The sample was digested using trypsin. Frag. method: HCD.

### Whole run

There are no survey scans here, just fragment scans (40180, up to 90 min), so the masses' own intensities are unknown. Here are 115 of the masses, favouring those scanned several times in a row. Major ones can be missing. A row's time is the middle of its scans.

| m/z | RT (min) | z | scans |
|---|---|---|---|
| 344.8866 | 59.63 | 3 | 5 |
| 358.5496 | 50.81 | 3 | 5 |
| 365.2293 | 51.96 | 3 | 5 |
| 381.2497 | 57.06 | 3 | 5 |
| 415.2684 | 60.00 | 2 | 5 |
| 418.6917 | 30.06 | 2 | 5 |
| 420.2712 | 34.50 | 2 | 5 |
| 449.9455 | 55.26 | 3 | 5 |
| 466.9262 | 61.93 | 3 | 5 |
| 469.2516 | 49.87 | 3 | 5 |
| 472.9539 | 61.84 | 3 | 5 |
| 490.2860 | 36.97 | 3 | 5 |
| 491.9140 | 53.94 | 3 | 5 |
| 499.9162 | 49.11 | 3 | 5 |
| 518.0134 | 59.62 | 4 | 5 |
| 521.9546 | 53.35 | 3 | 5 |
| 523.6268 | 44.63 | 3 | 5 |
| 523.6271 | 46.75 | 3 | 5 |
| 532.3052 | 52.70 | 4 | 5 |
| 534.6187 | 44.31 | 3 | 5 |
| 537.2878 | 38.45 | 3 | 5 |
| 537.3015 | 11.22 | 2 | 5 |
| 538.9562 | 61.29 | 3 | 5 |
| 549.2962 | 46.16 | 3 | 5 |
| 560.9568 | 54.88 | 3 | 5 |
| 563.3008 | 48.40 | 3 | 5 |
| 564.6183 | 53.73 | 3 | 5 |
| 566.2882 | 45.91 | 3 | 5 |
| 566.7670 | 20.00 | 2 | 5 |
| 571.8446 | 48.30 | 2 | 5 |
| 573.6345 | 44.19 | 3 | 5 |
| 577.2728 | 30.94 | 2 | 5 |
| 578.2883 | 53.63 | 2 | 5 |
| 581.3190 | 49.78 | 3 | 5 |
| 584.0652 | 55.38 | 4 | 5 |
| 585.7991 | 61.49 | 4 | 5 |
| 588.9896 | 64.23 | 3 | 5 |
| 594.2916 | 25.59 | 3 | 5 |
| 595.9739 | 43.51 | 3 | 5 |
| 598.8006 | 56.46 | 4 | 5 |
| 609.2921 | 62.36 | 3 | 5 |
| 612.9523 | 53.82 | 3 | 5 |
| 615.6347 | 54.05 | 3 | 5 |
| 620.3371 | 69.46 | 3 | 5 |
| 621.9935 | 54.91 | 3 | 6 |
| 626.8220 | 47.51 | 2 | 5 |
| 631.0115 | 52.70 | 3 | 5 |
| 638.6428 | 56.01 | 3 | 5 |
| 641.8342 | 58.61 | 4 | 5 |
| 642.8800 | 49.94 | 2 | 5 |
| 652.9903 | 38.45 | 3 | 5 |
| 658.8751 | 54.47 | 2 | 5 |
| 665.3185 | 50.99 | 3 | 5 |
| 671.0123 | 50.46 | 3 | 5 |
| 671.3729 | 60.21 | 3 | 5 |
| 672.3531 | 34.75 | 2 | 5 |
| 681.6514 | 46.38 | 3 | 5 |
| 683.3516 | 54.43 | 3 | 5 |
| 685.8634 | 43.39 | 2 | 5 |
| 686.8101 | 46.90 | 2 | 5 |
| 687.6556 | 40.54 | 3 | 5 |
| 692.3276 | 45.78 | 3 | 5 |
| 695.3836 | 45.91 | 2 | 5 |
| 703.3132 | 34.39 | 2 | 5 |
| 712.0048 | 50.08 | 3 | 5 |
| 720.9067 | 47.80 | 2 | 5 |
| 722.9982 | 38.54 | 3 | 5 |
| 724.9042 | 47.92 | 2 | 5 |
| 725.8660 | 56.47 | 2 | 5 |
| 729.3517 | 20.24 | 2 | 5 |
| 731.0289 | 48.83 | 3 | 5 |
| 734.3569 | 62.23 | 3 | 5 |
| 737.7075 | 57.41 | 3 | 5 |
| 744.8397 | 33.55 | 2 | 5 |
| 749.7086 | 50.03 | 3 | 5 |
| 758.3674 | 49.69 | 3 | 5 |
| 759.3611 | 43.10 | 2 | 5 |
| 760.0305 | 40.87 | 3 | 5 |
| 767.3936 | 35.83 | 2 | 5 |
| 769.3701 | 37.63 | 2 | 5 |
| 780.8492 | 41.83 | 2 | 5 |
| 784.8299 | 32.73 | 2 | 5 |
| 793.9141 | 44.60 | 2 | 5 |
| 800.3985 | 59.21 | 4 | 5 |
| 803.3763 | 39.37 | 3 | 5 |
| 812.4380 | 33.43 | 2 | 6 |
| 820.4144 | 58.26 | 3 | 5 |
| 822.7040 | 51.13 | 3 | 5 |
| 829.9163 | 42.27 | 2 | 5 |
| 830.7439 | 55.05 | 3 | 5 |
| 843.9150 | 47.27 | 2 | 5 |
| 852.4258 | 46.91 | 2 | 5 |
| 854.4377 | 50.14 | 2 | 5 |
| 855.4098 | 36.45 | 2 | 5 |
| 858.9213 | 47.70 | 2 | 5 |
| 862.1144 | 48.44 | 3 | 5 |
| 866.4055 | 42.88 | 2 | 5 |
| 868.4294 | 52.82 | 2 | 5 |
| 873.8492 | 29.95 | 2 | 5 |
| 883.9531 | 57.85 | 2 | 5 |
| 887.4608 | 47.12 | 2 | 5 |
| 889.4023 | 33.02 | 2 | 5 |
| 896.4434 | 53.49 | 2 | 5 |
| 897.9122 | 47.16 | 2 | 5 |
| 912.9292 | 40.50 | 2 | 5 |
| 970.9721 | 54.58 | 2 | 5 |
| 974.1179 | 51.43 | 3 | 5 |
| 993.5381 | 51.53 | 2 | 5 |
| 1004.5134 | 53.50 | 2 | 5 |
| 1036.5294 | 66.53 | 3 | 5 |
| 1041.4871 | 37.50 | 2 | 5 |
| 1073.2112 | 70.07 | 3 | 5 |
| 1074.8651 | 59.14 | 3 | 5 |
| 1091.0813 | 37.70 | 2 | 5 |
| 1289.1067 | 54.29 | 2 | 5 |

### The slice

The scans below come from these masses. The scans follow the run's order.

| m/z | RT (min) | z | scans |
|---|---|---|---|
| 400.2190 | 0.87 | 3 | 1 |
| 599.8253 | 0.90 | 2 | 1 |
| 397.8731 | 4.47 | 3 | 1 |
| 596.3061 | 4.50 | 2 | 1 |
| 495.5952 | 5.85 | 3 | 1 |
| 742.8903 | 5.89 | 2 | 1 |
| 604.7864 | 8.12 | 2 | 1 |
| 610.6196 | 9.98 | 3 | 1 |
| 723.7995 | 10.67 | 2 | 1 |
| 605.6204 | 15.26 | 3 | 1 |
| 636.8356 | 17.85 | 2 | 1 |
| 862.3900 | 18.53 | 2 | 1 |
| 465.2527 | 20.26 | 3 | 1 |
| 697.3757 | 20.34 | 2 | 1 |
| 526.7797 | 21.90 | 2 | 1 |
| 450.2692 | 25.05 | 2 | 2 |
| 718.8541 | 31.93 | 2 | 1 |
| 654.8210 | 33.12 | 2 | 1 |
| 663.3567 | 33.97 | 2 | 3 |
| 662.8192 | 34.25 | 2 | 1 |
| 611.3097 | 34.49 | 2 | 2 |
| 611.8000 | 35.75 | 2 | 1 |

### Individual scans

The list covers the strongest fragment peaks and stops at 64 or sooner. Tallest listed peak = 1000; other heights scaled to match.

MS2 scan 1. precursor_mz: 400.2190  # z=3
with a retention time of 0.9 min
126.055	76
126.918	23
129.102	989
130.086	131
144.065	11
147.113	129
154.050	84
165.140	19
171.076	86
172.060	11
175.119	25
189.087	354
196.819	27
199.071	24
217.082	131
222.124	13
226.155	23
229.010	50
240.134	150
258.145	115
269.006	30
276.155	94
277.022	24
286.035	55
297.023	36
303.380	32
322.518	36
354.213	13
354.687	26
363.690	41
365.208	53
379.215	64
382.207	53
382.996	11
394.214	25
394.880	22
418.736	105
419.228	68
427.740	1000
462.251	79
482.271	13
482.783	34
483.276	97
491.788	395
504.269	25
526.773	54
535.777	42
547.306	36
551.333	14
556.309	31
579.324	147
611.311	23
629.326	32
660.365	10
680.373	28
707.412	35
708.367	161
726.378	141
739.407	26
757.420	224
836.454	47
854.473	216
Identified fragments:
| m/z | ion |
|---|---|
| 427.740 | y7(2+) |
| 129.102 | y1-H2O |
| 491.788 | y8(2+) |
| 189.087 | a2 |
| 757.420 | y6 |
| 854.473 | y7 |
| 708.367 | internal PPRVEE |
| 579.324 | internal PPRVE |
| 130.086 | y1-NH3 |
| 217.082 | b2 |
| 147.113 | y1 |
| 258.145 | y2-H2O |
| 418.736 | y7-H2O(2+) |
| 483.276 | y8-NH3(2+) |
| 276.155 | y2 |
| 462.251 | b8(2+) |
| 419.228 | y7-NH3(2+) |
| 379.215 | y6(2+) |
| 526.773 | b9(2+) |
| 547.306 | y9-H2O(2+) |
| 482.783 | y8-H2O(2+) |
| 556.309 | y9(2+) |
| 739.407 | y6-H2O |
| 504.269 | y4 |
| 394.214 | parent-H2O(3+) |
| 199.071 | b2-H2O |
| 226.155 | internal KP |
| 611.311 | internal PRVEE |
| 482.271 | internal PRVE |
| 660.365 | y5 |
Best hit: SEKPPRVEEK
Assignment confidence: confident
Alternatives: n/a

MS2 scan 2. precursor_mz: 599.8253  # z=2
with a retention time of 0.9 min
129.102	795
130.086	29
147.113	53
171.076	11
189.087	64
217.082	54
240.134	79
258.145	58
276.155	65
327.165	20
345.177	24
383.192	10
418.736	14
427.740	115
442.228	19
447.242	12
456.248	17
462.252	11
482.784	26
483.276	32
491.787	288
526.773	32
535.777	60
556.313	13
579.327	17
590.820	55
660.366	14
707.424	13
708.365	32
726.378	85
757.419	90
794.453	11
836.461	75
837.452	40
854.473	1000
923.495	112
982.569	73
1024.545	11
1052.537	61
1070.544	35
The same neutral mass as scan 1, at another charge and at about the same time. Recurring here: scan 1's y1, y2, y5, y6, y7, y7(2+), y8(2+) and y9(2+).
Identified fragments:
| m/z | ion |
|---|---|
| 854.473 | y7 |
| 129.102 | y1-H2O |
| 491.787 | y8(2+) |
| 427.740 | y7(2+) |
| 923.495 | b8 |
| 757.419 | y6 |
| 836.461 | y7-H2O |
| 982.569 | y8 |
| 276.155 | y2 |
| 189.087 | a2 |
| 1052.537 | b9 |
| 258.145 | y2-H2O |
| 590.820 | parent-H2O(2+) |
| 217.082 | b2 |
| 147.113 | y1 |
| 837.452 | y7-NH3 |
| 526.773 | b9(2+) |
| 708.365 | internal PPRVEE |
| 483.276 | y8-NH3(2+) |
| 130.086 | y1-NH3 |
| 482.784 | y8-H2O(2+) |
| 345.177 | b3 |
| 327.165 | b3-H2O |
| 442.228 | b4 |
| 579.327 | internal PPRVE |
| 418.736 | y7-H2O(2+) |
| 660.366 | y5 |
| 556.313 | y9(2+) |
| 1024.545 | a9 |
| 462.252 | b8(2+) |
| 794.453 | b7 |
Best hit: SEKPPRVEEK
Assignment confidence: confident
Alternatives: n/a

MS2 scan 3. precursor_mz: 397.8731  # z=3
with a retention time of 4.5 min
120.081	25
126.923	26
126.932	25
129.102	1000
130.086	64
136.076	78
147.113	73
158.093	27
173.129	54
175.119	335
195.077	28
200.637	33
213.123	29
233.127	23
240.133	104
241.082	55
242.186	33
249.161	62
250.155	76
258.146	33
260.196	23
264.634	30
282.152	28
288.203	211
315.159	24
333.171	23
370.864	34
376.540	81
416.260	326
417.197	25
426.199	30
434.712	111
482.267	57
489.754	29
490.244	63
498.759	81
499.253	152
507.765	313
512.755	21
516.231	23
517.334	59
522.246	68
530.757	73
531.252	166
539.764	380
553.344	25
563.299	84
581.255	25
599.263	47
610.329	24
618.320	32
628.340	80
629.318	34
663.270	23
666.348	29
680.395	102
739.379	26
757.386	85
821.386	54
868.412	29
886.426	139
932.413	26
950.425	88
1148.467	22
Identified fragments:
| m/z | ion |
|---|---|
| 539.764 | y8(2+) |
| 175.119 | y1 |
| 416.260 | y3 |
| 507.765 | y8-CH4SO(2+) |
| 288.203 | y2 |
| 531.252 | y8-NH3(2+) |
| 886.426 | y7-CH4SO |
| 950.425 | y7 |
| 757.386 | y6-CH4SO |
| 563.299 | y4 |
| 376.540 | parent-CH4SO(3+) |
| 628.340 | y5-CH4SO |
| 250.155 | y4-CH4SO(2+) |
| 530.757 | y8-H2O(2+) |
| 482.267 | b4-H2O |
| 821.386 | y6 |
| 629.318 | b5 |
| 242.186 | b2 |
| 282.152 | y4(2+) |
| 158.093 | y1-NH3 |
| 932.413 | y7-H2O |
| 315.159 | b5(2+) |
| 516.231 | internal KEEE |
Best hit: IKEEEM(+15.99)QIR
Assignment confidence: confident
Alternatives: n/a

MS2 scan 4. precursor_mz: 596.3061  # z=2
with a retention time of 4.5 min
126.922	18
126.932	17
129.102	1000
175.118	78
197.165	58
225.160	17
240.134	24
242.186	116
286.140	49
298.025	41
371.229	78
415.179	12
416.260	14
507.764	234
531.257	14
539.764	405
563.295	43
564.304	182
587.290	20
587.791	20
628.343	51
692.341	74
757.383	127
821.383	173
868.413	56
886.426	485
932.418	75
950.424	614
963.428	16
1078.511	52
Same neutral mass as scan 3, in a different charge state and at about the same time. Shared peaks include that scan's b2, y1, y3, y4, y6, y7 and y8(2+).
Identified fragments:
| m/z | ion |
|---|---|
| 950.424 | y7 |
| 886.426 | y7-CH4SO |
| 539.764 | y8(2+) |
| 507.764 | y8-CH4SO(2+) |
| 564.304 | parent-CH4SO(2+) |
| 821.383 | y6 |
| 757.383 | y6-CH4SO |
| 242.186 | b2 |
| 175.118 | y1 |
| 371.229 | b3 |
| 932.418 | y7-H2O |
| 692.341 | y5 |
| 1078.511 | y8 |
| 628.343 | y5-CH4SO |
| 563.295 | y4 |
| 587.791 | parent-NH3(2+) |
| 225.160 | b2-NH3 |
| 416.260 | y3 |
Best hit: IKEEEM(+15.99)QIR
Assignment confidence: confident
Alternatives: n/a

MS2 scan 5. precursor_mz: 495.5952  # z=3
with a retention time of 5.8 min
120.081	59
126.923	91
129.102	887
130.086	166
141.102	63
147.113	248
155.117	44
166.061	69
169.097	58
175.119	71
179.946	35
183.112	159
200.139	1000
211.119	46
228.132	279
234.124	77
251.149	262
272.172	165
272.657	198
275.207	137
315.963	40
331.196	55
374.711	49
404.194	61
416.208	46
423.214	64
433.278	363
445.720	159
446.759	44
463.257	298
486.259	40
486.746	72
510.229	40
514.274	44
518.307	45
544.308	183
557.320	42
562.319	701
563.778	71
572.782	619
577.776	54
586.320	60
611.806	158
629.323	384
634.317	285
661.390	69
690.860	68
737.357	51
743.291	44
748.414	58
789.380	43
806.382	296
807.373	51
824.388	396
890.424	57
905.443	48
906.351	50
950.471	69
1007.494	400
Identified fragments:
| m/z | ion |
|---|---|
| 200.139 | a2 |
| 129.102 | y1-H2O |
| 562.319 | y5 |
| 572.782 | y11(2+) |
| 1007.494 | y10 |
| 824.388 | b8 |
| 629.323 | y12(2+) |
| 433.278 | y4 |
| 806.382 | b8-H2O |
| 228.132 | b2 |
| 251.149 | internal IH |
| 147.113 | y1 |
| 272.657 | y5-H2O(2+) |
| 544.308 | y5-H2O |
| 130.086 | y1-NH3 |
| 275.207 | y2 |
| 563.778 | y11-H2O(2+) |
| 661.390 | y6 |
| 950.471 | y9 |
| 423.214 | y8-H2O(2+) |
| 748.414 | y7 |
| 331.196 | y6(2+) |
| 807.373 | b8-NH3 |
| 737.357 | b7 |
| 374.711 | y7(2+) |
| 905.443 | b9-H2O |
Best hit: NIIHGSDSVESAKK
Assignment confidence: confident
Alternatives: n/a

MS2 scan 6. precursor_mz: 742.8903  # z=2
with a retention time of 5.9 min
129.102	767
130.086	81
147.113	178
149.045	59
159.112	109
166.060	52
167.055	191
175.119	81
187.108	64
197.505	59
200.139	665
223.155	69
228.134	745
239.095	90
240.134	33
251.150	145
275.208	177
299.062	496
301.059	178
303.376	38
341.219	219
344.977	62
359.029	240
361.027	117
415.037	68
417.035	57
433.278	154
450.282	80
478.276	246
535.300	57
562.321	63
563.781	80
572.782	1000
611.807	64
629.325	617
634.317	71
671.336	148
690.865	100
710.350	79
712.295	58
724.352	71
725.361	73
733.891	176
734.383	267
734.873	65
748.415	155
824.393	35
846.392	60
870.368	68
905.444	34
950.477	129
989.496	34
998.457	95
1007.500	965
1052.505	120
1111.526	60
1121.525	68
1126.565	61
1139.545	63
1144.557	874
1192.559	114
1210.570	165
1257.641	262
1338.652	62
Same neutral mass as scan 5, at another charge and at about the same time. The peaks in common include that scan's y2, y4, y5, y7, y9, y10, y11(2+) and y12(2+).
Identified fragments:
| m/z | ion |
|---|---|
| 572.782 | y11(2+) |
| 1007.500 | y10 |
| 1144.557 | y11 |
| 129.102 | y1-H2O |
| 228.134 | b2 |
| 200.139 | a2 |
| 629.325 | y12(2+) |
| 734.383 | parent-NH3(2+) |
| 1257.641 | y12 |
| 478.276 | b4 |
| 341.219 | b3 |
| 147.113 | y1 |
| 275.208 | y2 |
| 1210.570 | b12 |
| 748.415 | y7 |
| 433.278 | y4 |
| 251.150 | internal IH |
| 950.477 | y9 |
| 1052.505 | b10 |
| 1192.559 | b12-H2O |
| 159.112 | internal SV-CO |
| 130.086 | y1-NH3 |
| 450.282 | a4 |
| 563.781 | y11-H2O(2+) |
| 223.155 | internal IH-CO |
| 1121.525 | b11-H2O |
| 187.108 | internal SV |
| 562.321 | y5 |
| 1338.652 | b13 |
| 535.300 | b5 |
| 824.393 | b8 |
| 905.444 | b9-H2O |
| 989.496 | y10-H2O |
Best hit: NIIHGSDSVESAKK
Assignment confidence: confident
Alternatives: n/a

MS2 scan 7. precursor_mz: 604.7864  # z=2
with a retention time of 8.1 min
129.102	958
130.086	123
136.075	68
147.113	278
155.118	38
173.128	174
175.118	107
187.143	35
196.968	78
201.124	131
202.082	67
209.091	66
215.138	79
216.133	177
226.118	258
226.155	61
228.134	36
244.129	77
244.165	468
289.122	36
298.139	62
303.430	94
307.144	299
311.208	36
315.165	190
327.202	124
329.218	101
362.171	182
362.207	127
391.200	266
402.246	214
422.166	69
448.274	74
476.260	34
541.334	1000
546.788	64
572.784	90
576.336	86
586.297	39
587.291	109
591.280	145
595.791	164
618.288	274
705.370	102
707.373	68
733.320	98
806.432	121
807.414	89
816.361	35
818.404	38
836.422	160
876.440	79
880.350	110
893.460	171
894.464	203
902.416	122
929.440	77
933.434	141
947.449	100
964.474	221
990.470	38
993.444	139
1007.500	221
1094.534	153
Identified fragments:
| m/z | ion |
|---|---|
| 129.102 | y1-H2O |
| 307.144 | y2 |
| 147.113 | y1 |
| 618.288 | y5 |
| 216.133 | b2 |
| 595.791 | parent-H2O(2+) |
| 591.280 | b5 |
| 993.444 | y8 |
| 130.086 | y1-NH3 |
| 902.416 | b8 |
| 880.350 | y7 |
| 329.218 | b3 |
| 733.320 | y6 |
| 572.784 | parent-CH4SO(2+) |
| 929.440 | y8-CH4SO |
| 422.166 | y3 |
| 311.208 | b3-H2O |
| 476.260 | b4 |
Best hit: SKIM(+15.99)DPVDC(+57.02)K
Assignment confidence: confident
Alternatives: n/a
Probable co-eluting peptide: LSNSTETISQK/2 at m/z 604.31, with b2 201.124, b3 315.165, y5 576.336, y8 893.460, y9 1007.500, y10 1094.534

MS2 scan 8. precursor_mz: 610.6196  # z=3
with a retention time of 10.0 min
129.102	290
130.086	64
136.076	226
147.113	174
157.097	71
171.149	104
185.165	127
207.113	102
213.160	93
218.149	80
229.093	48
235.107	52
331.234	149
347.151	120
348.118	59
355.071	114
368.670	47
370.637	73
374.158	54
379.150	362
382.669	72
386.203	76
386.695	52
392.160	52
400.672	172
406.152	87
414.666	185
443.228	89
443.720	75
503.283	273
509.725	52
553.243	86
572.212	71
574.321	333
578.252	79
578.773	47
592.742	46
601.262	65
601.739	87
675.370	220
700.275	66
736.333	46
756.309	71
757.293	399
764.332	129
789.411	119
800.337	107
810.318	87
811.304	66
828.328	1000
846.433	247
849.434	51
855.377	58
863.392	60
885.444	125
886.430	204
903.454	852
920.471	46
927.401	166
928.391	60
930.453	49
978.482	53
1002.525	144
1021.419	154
Identified fragments:
| m/z | ion |
|---|---|
| 828.328 | b8 |
| 903.454 | y10 |
| 757.293 | b7 |
| 379.150 | b7(2+) |
| 574.321 | y6 |
| 129.102 | y1-H2O |
| 503.283 | y5 |
| 846.433 | y9 |
| 675.370 | y7 |
| 886.430 | y10-NH3 |
| 414.666 | b8(2+) |
| 147.113 | y1 |
| 927.401 | b9 |
| 331.234 | y3 |
| 1002.525 | y11 |
| 764.332 | b8-CH4SO |
| 885.444 | y10-H2O |
| 789.411 | y8 |
| 800.337 | a8 |
| 443.228 | y10-H2O(2+) |
| 810.318 | b8-H2O |
| 406.152 | b8-NH3(2+) |
| 218.149 | y2 |
| 578.252 | b12(2+) |
| 386.203 | y8-H2O(2+) |
| 443.720 | y10-NH3(2+) |
| 370.637 | b7-NH3(2+) |
| 157.097 | internal VG |
| 572.212 | b5 |
| 811.304 | b8-NH3 |
| 700.275 | b6 |
| 130.086 | y1-NH3 |
| 386.695 | y8-NH3(2+) |
| 229.093 | b4(2+) |
Best hit: M(+15.99)ATHDQGAVGGNTAGDLAK
Assignment confidence: confident
Alternatives: n/a

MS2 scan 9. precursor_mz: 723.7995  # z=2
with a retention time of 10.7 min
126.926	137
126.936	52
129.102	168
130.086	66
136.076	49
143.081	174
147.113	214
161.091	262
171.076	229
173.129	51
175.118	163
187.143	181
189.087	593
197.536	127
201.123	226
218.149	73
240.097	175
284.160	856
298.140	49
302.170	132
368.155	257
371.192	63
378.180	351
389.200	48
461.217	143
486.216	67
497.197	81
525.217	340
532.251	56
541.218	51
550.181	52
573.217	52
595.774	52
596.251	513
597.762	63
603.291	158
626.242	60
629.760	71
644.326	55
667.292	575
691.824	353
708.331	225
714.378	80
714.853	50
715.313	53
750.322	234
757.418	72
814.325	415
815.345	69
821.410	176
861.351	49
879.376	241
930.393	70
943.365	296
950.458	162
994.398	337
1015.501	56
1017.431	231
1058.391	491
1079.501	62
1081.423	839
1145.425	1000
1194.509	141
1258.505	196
Identified fragments:
| m/z | ion |
|---|---|
| 1145.425 | y10 |
| 284.160 | b3-H2O |
| 1081.423 | y10-CH4SO |
| 189.087 | b2 |
| 667.292 | y6 |
| 596.251 | y5 |
| 1058.391 | y9 |
| 814.325 | y7 |
| 378.180 | y3 |
| 525.217 | y4 |
| 994.398 | y9-CH4SO |
| 943.365 | y8 |
| 161.091 | a2 |
| 750.322 | y7-CH4SO |
| 171.076 | b2-H2O |
| 201.123 | y2-NH3 |
| 147.113 | y1 |
| 1258.505 | y11 |
| 143.081 | internal AA |
| 129.102 | y1-H2O |
| 603.291 | y6-CH4SO |
| 461.217 | y4-CH4SO |
| 1194.509 | y11-CH4SO |
| 302.170 | b3 |
| 218.149 | y2 |
| 629.760 | y11(2+) |
| 486.216 | b5-H2O |
| 130.086 | y1-NH3 |
| 371.192 | b4-H2O |
| 597.762 | y11-CH4SO(2+) |
| 532.251 | y5-CH4SO |
| 573.217 | y10(2+) |
| 541.218 | y10-CH4SO(2+) |
| 389.200 | b4 |
Best hit: STLSDEM(+15.99)AAM(+15.99)C(+57.02)AK
Assignment confidence: confident
Alternatives: n/a

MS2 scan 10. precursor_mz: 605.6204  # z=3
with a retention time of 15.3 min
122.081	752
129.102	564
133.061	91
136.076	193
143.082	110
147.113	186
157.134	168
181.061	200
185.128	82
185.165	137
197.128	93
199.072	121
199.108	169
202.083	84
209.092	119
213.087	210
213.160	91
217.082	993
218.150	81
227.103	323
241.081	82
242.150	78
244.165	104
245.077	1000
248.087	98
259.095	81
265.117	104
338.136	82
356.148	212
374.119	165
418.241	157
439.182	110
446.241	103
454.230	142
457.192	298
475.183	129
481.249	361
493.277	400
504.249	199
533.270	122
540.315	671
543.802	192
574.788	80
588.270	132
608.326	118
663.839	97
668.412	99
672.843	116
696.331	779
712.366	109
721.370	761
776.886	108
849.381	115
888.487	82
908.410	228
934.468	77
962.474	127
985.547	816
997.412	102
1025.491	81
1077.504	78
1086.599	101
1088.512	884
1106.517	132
Identified fragments:
| m/z | ion |
|---|---|
| 245.077 | b2 |
| 217.082 | a2 |
| 985.547 | y9 |
| 721.370 | y13(2+) |
| 540.315 | y5 |
| 129.102 | y1-H2O |
| 493.277 | y9(2+) |
| 481.249 | y13(3+) |
| 227.103 | internal EP |
| 457.192 | internal PEET |
| 356.148 | internal EEP |
| 136.076 | imm Y |
| 543.802 | y10(2+) |
| 147.113 | y1 |
| 199.108 | internal TP |
| 374.119 | b3 |
| 209.092 | internal EP-H2O |
| 608.326 | y11(2+) |
| 672.843 | y12(2+) |
| 712.366 | y13-H2O(2+) |
| 776.886 | y14-H2O(2+) |
| 446.241 | internal PGYK |
| 1086.599 | y10 |
| 668.412 | y6 |
| 663.839 | y12-H2O(2+) |
| 338.136 | internal EEP-H2O |
| 888.487 | y8 |
| 241.081 | internal EE-H2O |
| 259.095 | internal EE |
Best hit: DEEPEETPGYKPPAQK
Assignment confidence: confident
Alternatives: n/a

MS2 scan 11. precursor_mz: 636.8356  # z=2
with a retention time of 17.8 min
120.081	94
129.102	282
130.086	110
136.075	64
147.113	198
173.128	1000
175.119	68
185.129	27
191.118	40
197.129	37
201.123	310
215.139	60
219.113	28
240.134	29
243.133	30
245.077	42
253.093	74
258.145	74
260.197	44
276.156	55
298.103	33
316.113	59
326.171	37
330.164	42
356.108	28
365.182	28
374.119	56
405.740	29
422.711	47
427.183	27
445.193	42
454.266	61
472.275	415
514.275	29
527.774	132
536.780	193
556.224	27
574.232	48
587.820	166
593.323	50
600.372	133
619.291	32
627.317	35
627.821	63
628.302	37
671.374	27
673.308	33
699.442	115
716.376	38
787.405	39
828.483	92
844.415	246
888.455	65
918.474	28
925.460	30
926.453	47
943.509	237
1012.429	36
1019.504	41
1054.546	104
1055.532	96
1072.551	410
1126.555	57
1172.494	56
Identified fragments:
| m/z | ion |
|---|---|
| 173.128 | a2 |
| 472.275 | y4 |
| 1072.551 | y9 |
| 201.123 | b2 |
| 129.102 | y1-H2O |
| 943.509 | y8 |
| 147.113 | y1 |
| 536.780 | y9(2+) |
| 600.372 | y5 |
| 527.774 | y9-H2O(2+) |
| 699.442 | y6 |
| 130.086 | y1-NH3 |
| 1054.546 | y9-H2O |
| 1055.532 | y9-NH3 |
| 828.483 | y7 |
| 258.145 | y2-H2O |
| 454.266 | y4-H2O |
| 215.139 | internal IE-CO |
| 1126.555 | b10 |
| 374.119 | internal EDE |
| 276.156 | y2 |
| 593.323 | y10(2+) |
| 574.232 | b5 |
| 330.164 | b3 |
| 245.077 | internal ED |
| 445.193 | b4 |
| 197.129 | internal PV |
| 326.171 | internal PVE |
| 673.308 | b6 |
| 243.133 | internal IE |
| 405.740 | y7-H2O(2+) |
| 356.108 | internal EDE-H2O |
| 556.224 | b5-H2O |
| 427.183 | b4-H2O |
Best hit: SIEDEVKPVEK
Assignment confidence: confident
Alternatives: n/a

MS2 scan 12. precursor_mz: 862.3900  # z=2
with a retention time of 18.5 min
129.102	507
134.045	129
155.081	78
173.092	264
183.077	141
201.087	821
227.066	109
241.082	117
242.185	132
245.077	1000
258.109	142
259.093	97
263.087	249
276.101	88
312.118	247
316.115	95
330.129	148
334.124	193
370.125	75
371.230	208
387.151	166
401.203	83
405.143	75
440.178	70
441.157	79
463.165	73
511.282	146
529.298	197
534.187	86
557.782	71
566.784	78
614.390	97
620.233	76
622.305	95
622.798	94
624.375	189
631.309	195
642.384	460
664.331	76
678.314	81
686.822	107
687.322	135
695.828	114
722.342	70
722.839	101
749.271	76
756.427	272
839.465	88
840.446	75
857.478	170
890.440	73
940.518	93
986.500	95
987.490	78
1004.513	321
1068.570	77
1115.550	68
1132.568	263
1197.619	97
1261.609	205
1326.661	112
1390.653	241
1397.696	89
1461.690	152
Identified fragments:
| m/z | ion |
|---|---|
| 245.077 | y2-H2O |
| 201.087 | internal EA |
| 642.384 | b6 |
| 1004.513 | b9 |
| 756.427 | b7 |
| 173.092 | internal EA-CO |
| 1132.568 | b10 |
| 263.087 | y2 |
| 312.118 | internal EEA-H2O |
| 1390.653 | b12 |
| 371.230 | b3 |
| 1261.609 | b11 |
| 529.298 | b5 |
| 631.309 | b11(2+) |
| 334.124 | y3 |
| 624.375 | b6-H2O |
| 857.478 | b8 |
| 387.151 | internal QEE |
| 1461.690 | b13 |
| 330.129 | internal EEA |
| 511.282 | b5-H2O |
| 258.109 | internal QE |
| 183.077 | internal EA-H2O |
| 687.322 | b12-NH3(2+) |
| 242.185 | b2 |
| 134.045 | y1 |
| 241.082 | internal EE-H2O |
| 695.828 | b12(2+) |
| 1326.661 | b12-CH4SO |
| 686.822 | b12-H2O(2+) |
| 722.839 | b13-NH3(2+) |
| 259.093 | internal EE |
| 1197.619 | b11-CH4SO |
| 614.390 | a6 |
| 622.305 | b11-H2O(2+) |
| 316.115 | y3-H2O |
| 986.500 | b9-H2O |
| 622.798 | b11-NH3(2+) |
| 1397.696 | b13-CH4SO |
| 276.101 | internal M(+15.99)Q |
| 839.465 | b8-H2O |
| 534.187 | internal M(+15.99)QEE |
| 401.203 | internal LEGT |
| 987.490 | b9-NH3 |
| 566.784 | b10(2+) |
| 1068.570 | b10-CH4SO |
| 840.446 | b8-NH3 |
| 405.143 | internal M(+15.99)QE |
| 463.165 | y4 |
| 557.782 | b10-H2O(2+) |
| 722.342 | b13-H2O(2+) |
| 1115.550 | b10-NH3 |
Best hit: KLEGTINTM(+15.99)QEEAED
Assignment confidence: confident
Alternatives: n/a

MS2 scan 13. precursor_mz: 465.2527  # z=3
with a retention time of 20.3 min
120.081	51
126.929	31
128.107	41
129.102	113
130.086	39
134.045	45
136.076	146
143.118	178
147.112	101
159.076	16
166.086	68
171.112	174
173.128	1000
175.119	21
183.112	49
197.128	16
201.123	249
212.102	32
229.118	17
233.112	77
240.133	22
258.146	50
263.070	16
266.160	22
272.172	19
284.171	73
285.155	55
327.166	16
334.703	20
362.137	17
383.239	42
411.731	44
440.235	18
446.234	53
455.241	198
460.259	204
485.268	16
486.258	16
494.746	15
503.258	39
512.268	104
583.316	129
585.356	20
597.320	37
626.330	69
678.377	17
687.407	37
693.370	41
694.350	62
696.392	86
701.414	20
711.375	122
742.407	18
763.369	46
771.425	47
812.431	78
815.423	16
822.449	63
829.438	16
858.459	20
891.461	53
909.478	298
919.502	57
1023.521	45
Identified fragments:
| m/z | ion |
|---|---|
| 173.128 | a2 |
| 909.478 | y8 |
| 201.123 | b2 |
| 455.241 | y8(2+) |
| 143.118 | internal LG-CO |
| 171.112 | internal LG |
| 583.316 | y5 |
| 711.375 | y6 |
| 129.102 | y1-H2O |
| 512.268 | y9(2+) |
| 147.112 | y1 |
| 812.431 | y7 |
| 284.171 | y2 |
| 694.350 | y6-NH3 |
| 285.155 | internal GLN |
| 891.461 | y8-H2O |
| 446.234 | y8-H2O(2+) |
| 258.146 | b3 |
| 183.112 | b2-H2O |
| 1023.521 | y9 |
| 383.239 | y3 |
| 693.370 | y6-H2O |
| 130.086 | y1-NH3 |
| 503.258 | y9-H2O(2+) |
| 597.320 | y11(2+) |
| 212.102 | internal NP |
| 240.133 | b3-H2O |
| 266.160 | y2-H2O |
| 229.118 | internal EV |
| 327.166 | internal PTQ |
| 485.268 | b5 |
Best hit: SLGLNPTQAEVHK
Assignment confidence: confident
Alternatives: n/a

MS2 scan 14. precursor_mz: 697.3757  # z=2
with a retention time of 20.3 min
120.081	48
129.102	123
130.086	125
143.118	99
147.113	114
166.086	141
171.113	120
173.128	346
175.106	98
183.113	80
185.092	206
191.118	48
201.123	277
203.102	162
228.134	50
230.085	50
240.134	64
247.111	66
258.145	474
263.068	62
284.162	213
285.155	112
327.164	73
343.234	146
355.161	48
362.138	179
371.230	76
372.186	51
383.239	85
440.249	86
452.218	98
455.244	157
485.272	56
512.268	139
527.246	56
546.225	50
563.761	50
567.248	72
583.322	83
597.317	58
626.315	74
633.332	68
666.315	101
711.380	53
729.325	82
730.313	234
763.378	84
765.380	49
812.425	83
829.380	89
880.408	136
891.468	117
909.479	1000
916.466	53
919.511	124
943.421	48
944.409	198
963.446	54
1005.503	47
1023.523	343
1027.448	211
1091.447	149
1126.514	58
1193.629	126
Same neutral mass as scan 13, at another charge and at about the same time. The peaks in common include that scan's y5, y6, y7, y8, y8(2+), y9, y9(2+) and y11(2+).
Identified fragments:
| m/z | ion |
|---|---|
| 909.479 | y8 |
| 258.145 | b3 |
| 173.128 | a2 |
| 1023.523 | y9 |
| 201.123 | b2 |
| 455.244 | y8(2+) |
| 343.234 | a4 |
| 512.268 | y9(2+) |
| 1193.629 | y11 |
| 130.086 | y1-NH3 |
| 129.102 | y1-H2O |
| 171.113 | internal LG |
| 891.468 | y8-H2O |
| 147.113 | y1 |
| 285.155 | internal GLN |
| 143.118 | internal LG-CO |
| 383.239 | y3 |
| 583.322 | y5 |
| 812.425 | y7 |
| 183.113 | b2-H2O |
| 371.230 | b4 |
| 626.315 | internal PTQAEV |
| 327.164 | internal PTQ |
| 240.134 | b3-H2O |
| 597.317 | y11(2+) |
| 527.246 | internal PTQAE |
| 485.272 | b5 |
| 711.380 | y6 |
| 228.134 | internal LN |
| 1005.503 | y9-H2O |
Best hit: SLGLNPTQAEVHK
Assignment confidence: confident
Alternatives: n/a

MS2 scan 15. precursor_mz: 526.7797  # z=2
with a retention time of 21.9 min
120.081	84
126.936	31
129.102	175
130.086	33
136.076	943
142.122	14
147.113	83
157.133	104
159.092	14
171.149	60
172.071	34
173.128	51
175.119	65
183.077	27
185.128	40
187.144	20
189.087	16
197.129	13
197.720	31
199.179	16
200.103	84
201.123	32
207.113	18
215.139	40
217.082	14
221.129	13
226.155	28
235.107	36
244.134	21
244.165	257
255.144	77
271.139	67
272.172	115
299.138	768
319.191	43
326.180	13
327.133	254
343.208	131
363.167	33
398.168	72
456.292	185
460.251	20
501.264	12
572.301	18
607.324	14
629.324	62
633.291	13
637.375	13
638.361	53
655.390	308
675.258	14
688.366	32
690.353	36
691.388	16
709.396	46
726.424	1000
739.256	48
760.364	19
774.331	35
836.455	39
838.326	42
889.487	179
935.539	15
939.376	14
Identified fragments:
| m/z | ion |
|---|---|
| 726.424 | y7 |
| 136.076 | imm Y |
| 299.138 | a2 |
| 655.390 | y6 |
| 327.133 | b2 |
| 456.292 | y4 |
| 889.487 | y8 |
| 343.208 | y3 |
| 272.172 | y2 |
| 157.133 | internal AL-CO |
| 200.103 | internal AQ |
| 255.144 | y2-NH3 |
| 398.168 | b3 |
| 271.139 | internal AQA |
| 175.119 | y1 |
| 638.361 | y6-NH3 |
| 709.396 | y7-NH3 |
| 185.128 | internal AL |
| 235.107 | internal YA |
| 363.167 | internal YAQ |
| 207.113 | internal YA-CO |
| 326.180 | y3-NH3 |
Best hit: YYAQALAPR
Assignment confidence: confident
Alternatives: n/a

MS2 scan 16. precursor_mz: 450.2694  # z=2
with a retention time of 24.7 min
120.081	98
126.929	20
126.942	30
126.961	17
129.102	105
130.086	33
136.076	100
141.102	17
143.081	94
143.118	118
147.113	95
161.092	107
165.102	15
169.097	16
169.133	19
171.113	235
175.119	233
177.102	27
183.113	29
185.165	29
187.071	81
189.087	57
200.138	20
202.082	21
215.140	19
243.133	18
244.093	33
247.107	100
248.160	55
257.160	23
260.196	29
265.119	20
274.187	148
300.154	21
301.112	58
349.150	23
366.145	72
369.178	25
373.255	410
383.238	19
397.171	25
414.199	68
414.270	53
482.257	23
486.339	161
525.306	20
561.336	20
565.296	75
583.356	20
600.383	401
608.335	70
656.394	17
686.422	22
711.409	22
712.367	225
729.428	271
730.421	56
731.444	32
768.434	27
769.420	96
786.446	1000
Identified fragments:
| m/z | ion |
|---|---|
| 786.446 | y7 |
| 373.255 | y3 |
| 600.383 | y5 |
| 729.428 | y6 |
| 171.113 | b2 |
| 175.119 | y1 |
| 486.339 | y4 |
| 274.187 | y2 |
| 143.118 | a2 |
| 769.420 | y7-NH3 |
| 187.071 | internal GE |
| 608.335 | b6-H2O |
| 414.199 | b4 |
| 301.112 | internal GEN |
| 244.093 | internal EN |
| 768.434 | y7-H2O |
| 397.171 | b4-NH3 |
| 257.160 | y2-NH3 |
| 711.409 | y6-H2O |
| 300.154 | b3 |
| 583.356 | y5-NH3 |
Best hit: LGENIVVR
Assignment confidence: confident
Alternatives: n/a

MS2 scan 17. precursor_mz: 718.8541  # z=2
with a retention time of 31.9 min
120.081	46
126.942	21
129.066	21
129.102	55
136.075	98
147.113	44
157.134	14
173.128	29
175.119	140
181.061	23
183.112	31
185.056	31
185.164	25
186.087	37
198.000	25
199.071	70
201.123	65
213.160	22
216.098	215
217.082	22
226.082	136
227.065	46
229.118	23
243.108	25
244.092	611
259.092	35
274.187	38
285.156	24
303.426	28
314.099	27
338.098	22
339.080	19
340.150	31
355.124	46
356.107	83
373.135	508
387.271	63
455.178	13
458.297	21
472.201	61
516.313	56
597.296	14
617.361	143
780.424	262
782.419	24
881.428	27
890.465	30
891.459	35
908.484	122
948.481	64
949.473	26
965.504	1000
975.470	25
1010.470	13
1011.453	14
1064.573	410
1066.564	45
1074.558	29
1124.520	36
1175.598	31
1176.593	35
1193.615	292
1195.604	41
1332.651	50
Identified fragments:
| m/z | ion |
|---|---|
| 965.504 | y8 |
| 244.092 | b2 |
| 373.135 | b3 |
| 1064.573 | y9 |
| 1193.615 | y10 |
| 780.424 | y6 |
| 216.098 | a2 |
| 617.361 | y5 |
| 175.119 | y1 |
| 226.082 | b2-H2O |
| 908.484 | y7 |
| 136.075 | imm Y |
| 356.107 | b3-NH3 |
| 201.123 | internal EV-CO |
| 948.481 | y8-NH3 |
| 387.271 | y3 |
| 472.201 | b4 |
| 516.313 | y4 |
| 227.065 | b2-NH3 |
| 355.124 | b3-H2O |
| 274.187 | y2 |
| 186.087 | internal GQ |
| 891.459 | y7-NH3 |
| 259.092 | internal EE |
| 1176.593 | y10-NH3 |
| 1175.598 | y10-H2O |
| 890.465 | y7-H2O |
| 185.164 | internal LV-CO |
| 285.156 | internal VGQ |
| 229.118 | internal EV |
| 213.160 | internal LV |
| 455.178 | b4-NH3 |
Best hit: NEEVGQYTELVR
Assignment confidence: confident
Alternatives: n/a

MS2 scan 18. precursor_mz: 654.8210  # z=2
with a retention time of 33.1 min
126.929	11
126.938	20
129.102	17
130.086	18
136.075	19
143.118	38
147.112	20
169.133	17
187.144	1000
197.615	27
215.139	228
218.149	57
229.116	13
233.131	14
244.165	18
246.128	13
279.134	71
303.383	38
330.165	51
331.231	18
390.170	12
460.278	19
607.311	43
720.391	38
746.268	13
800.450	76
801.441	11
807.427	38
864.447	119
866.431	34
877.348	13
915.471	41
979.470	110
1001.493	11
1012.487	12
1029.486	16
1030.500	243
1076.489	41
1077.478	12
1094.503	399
Identified fragments:
| m/z | ion |
|---|---|
| 187.144 | a2 |
| 1094.503 | y10 |
| 1030.500 | y10-CH4SO |
| 215.139 | b2 |
| 864.447 | y8 |
| 979.470 | y9 |
| 800.450 | y8-CH4SO |
| 218.149 | y2 |
| 330.165 | b3 |
| 607.311 | y5 |
| 1076.489 | y10-H2O |
| 915.471 | y9-CH4SO |
| 807.427 | y7 |
| 720.391 | y6 |
| 147.112 | y1 |
| 460.278 | y4 |
| 130.086 | y1-NH3 |
| 331.231 | y3 |
| 129.102 | y1-H2O |
| 229.116 | internal LD |
| 390.170 | internal LM(+15.99)E |
| 1077.478 | y10-NH3 |
Best hit: TLDDGSLM(+15.99)EIAK
Assignment confidence: confident
Alternatives: n/a

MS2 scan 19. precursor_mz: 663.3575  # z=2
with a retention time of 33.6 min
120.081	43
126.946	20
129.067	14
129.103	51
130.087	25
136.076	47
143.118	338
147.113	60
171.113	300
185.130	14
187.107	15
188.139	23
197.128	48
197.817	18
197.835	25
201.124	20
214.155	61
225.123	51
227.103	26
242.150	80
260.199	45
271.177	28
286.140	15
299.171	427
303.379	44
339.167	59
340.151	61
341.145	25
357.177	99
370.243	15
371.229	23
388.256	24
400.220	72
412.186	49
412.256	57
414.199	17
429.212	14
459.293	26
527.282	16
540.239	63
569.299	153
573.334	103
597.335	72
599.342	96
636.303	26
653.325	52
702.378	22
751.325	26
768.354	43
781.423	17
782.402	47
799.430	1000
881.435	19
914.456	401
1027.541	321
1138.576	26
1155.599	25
Identified fragments:
| m/z | ion |
|---|---|
| 799.430 | y7 |
| 299.171 | b3 |
| 914.456 | y8 |
| 143.118 | a2 |
| 1027.541 | y9 |
| 171.113 | b2 |
| 569.299 | y10-H2O(2+) |
| 573.334 | y5 |
| 357.177 | internal QLD |
| 242.150 | internal LQ |
| 400.220 | y7(2+) |
| 540.239 | internal PENAQ |
| 214.155 | internal LQ-CO |
| 147.113 | y1 |
| 412.256 | b4 |
| 653.325 | internal PENAQL |
| 129.103 | y1-H2O |
| 412.186 | internal PENA |
| 782.402 | y7-NH3 |
| 260.199 | y2 |
| 271.177 | a3 |
| 227.103 | internal PE |
| 1138.576 | y10-NH3 |
| 459.293 | y4 |
| 341.145 | internal PEN |
| 130.087 | y1-NH3 |
| 1155.599 | y10 |
| 388.256 | y3 |
| 371.229 | y3-NH3 |
| 702.378 | y6 |
| 781.423 | y7-H2O |
| 527.282 | b5 |
| 370.243 | y3-H2O |
Best hit: GLQLDPENAQLK
Assignment confidence: confident
Alternatives: n/a

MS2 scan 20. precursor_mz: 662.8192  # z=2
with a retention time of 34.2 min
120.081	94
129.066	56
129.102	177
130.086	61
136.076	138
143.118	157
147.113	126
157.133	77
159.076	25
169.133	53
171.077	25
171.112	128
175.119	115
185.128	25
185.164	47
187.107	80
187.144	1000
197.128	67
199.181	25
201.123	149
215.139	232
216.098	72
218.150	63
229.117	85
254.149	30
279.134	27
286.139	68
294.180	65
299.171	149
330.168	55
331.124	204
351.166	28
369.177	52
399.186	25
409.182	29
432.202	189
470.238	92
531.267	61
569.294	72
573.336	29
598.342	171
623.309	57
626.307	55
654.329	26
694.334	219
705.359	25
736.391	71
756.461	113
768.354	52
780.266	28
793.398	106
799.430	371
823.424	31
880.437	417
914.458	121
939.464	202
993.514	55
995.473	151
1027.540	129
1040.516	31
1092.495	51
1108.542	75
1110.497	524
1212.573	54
Compared with scan 18, the neutral mass is about 16.00 Da heavier. Recurring here: that scan's b2, b3, y1 and y2. Moved by the same mass: scan 18's y5 to 623.309, y6 to 736.391, y7 to 823.424, y8 to 880.437, y9 to 995.473.
Identified fragments:
| m/z | ion |
|---|---|
| 187.144 | a2 |
| 1110.497 | y10 |
| 880.437 | y8 |
| 215.139 | b2 |
| 129.102 | y1-H2O |
| 995.473 | y9 |
| 201.123 | y2-NH3 |
| 147.113 | y1 |
| 229.117 | internal LD |
| 157.133 | internal IA-CO |
| 736.391 | y6 |
| 197.128 | b2-H2O |
| 218.150 | y2 |
| 130.086 | y1-NH3 |
| 623.309 | y5 |
| 330.168 | b3 |
| 1092.495 | y10-H2O |
| 823.424 | y7 |
| 185.128 | internal IA |
Best hit: TLDDGSLM(+31.99)EIAK
Assignment confidence: fairly confident
Alternatives: n/a

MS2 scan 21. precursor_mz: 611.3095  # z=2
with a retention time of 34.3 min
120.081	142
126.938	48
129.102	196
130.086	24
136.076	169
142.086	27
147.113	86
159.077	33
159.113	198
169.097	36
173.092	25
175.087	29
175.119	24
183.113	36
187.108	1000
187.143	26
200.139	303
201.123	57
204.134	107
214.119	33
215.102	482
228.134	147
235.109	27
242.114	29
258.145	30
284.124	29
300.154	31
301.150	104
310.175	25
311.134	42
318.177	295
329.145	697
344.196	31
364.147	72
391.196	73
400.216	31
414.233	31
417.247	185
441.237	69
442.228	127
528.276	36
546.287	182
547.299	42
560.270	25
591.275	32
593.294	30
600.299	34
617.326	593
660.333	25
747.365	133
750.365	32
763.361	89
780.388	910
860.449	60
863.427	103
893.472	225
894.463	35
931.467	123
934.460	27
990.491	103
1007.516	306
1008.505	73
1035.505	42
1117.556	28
Identified fragments:
| m/z | ion |
|---|---|
| 187.108 | a2 |
| 780.388 | y7 |
| 329.145 | b3 |
| 617.326 | y6 |
| 215.102 | b2 |
| 1007.516 | y9 |
| 200.139 | internal NL-CO |
| 318.177 | y3 |
| 893.472 | y8 |
| 129.102 | y1-H2O |
| 417.247 | y4 |
| 546.287 | y5 |
| 136.076 | imm Y |
| 228.134 | internal NL |
| 442.228 | b4 |
| 204.134 | y2 |
| 301.150 | a3 |
| 990.491 | y9-NH3 |
| 763.361 | y7-NH3 |
| 147.113 | y1 |
| 391.196 | internal NLY |
| 364.147 | internal YAE |
| 311.134 | b3-H2O |
| 528.276 | y5-H2O |
| 600.299 | y6-NH3 |
| 214.119 | internal VN |
| 400.216 | y4-NH3 |
| 414.233 | a4 |
| 300.154 | internal AEV |
| 235.109 | internal YA |
| 130.086 | y1-NH3 |
Best hit: DVNLYAEVNGK
Assignment confidence: confident
Alternatives: n/a

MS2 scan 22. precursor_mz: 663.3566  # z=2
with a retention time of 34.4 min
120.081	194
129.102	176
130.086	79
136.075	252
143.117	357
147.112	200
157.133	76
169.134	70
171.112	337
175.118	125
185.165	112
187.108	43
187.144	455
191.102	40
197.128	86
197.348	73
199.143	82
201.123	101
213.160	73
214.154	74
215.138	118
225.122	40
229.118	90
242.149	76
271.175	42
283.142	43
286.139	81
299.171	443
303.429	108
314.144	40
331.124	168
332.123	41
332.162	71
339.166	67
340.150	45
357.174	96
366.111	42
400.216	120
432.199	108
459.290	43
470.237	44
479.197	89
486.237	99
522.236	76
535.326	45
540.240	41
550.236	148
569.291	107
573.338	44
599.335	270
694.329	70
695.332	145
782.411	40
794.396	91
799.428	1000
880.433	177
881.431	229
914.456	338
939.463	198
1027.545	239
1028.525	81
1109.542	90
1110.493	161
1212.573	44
The same precursor as scan 19. The peaks in common include scan 19's b3, y1, y4, y5, y7, y7(2+), y8 and y9.
Identified fragments:
| m/z | ion |
|---|---|
| 799.428 | y7 |
| 299.171 | b3 |
| 143.117 | a2 |
| 914.456 | y8 |
| 171.112 | b2 |
| 1027.545 | y9 |
| 147.112 | y1 |
| 129.102 | y1-H2O |
| 400.216 | y7(2+) |
| 569.291 | y10-H2O(2+) |
| 357.174 | internal QLD |
| 130.086 | y1-NH3 |
| 573.338 | y5 |
| 459.290 | y4 |
| 271.175 | a3 |
| 540.240 | internal PENAQ |
| 314.144 | internal NAQ |
| 782.411 | y7-NH3 |
Best hit: GLQLDPENAQLK
Assignment confidence: confident
Alternatives: n/a

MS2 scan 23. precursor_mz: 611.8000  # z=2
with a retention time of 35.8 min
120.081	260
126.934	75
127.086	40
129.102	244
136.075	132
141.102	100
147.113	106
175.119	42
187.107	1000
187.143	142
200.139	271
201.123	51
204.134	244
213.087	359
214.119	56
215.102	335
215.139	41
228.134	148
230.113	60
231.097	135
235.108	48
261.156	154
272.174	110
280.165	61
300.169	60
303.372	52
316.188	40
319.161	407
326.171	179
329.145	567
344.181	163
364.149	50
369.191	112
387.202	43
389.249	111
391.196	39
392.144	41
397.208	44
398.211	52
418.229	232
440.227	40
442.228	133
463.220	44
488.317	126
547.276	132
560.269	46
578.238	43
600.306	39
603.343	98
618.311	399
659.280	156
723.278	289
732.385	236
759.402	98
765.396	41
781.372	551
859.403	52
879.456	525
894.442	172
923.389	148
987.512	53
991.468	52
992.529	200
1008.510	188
Relative to scan 21, the neutral mass is about 0.98 Da heavier. Recurring here: that scan's b2, b3, b4, y1 and y2. Shifted by that mass: scan 21's y3 to 319.161, y4 to 418.229, y5 to 547.276, y6 to 618.311, y7 to 781.372.
Identified fragments:
| m/z | ion |
|---|---|
| 187.107 | a2 |
| 329.145 | b3 |
| 781.372 | y7 |
| 319.161 | y3 |
| 618.311 | y6 |
| 215.102 | b2 |
| 200.139 | internal NL-CO |
| 129.102 | y1-H2O |
| 204.134 | y2 |
| 418.229 | y4 |
| 1008.510 | y9 |
| 894.442 | y8 |
| 228.134 | internal NL |
| 442.228 | b4 |
| 136.075 | imm Y |
| 547.276 | y5 |
| 147.113 | y1 |
| 214.119 | internal VN |
| 991.468 | y9-NH3 |
| 364.149 | internal YAE |
| 235.108 | internal YA |
| 463.220 | internal YAEV |
| 391.196 | y7(2+) |
| 600.306 | y6-H2O |
Best hit: DVNLYAEVN(+0.98)GK
Assignment confidence: confident
Alternatives: n/a

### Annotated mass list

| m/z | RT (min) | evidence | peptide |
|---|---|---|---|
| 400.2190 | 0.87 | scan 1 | SEKPPRVEEK |
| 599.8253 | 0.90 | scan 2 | SEKPPRVEEK |
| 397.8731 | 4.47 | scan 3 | IKEEEM(+15.99)QIR |
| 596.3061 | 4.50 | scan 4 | IKEEEM(+15.99)QIR |
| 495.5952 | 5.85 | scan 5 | NIIHGSDSVESAKK |
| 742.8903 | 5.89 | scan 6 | NIIHGSDSVESAKK |
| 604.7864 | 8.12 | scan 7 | SKIM(+15.99)DPVDC(+57.02)K |
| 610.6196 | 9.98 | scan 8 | M(+15.99)ATHDQGAVGGNTAGDLAK |
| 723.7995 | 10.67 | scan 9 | STLSDEM(+15.99)AAM(+15.99)C(+57.02)AK |
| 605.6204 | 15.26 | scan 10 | DEEPEETPGYKPPAQK |
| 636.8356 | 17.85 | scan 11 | SIEDEVKPVEK |
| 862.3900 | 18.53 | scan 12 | KLEGTINTM(+15.99)QEEAED |
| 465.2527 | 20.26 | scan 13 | SLGLNPTQAEVHK |
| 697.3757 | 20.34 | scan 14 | SLGLNPTQAEVHK |
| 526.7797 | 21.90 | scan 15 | YYAQALAPR |
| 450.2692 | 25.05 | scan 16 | LGENIVVR |
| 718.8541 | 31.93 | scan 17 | NEEVGQYTELVR |
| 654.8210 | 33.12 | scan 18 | TLDDGSLM(+15.99)EIAK |
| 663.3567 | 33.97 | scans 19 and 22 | GLQLDPENAQLK |
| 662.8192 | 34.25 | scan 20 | TLDDGSLM(+31.99)EIAK |
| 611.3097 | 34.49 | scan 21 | DVNLYAEVNGK |
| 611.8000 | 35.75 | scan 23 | DVNLYAEVN(+0.98)GK |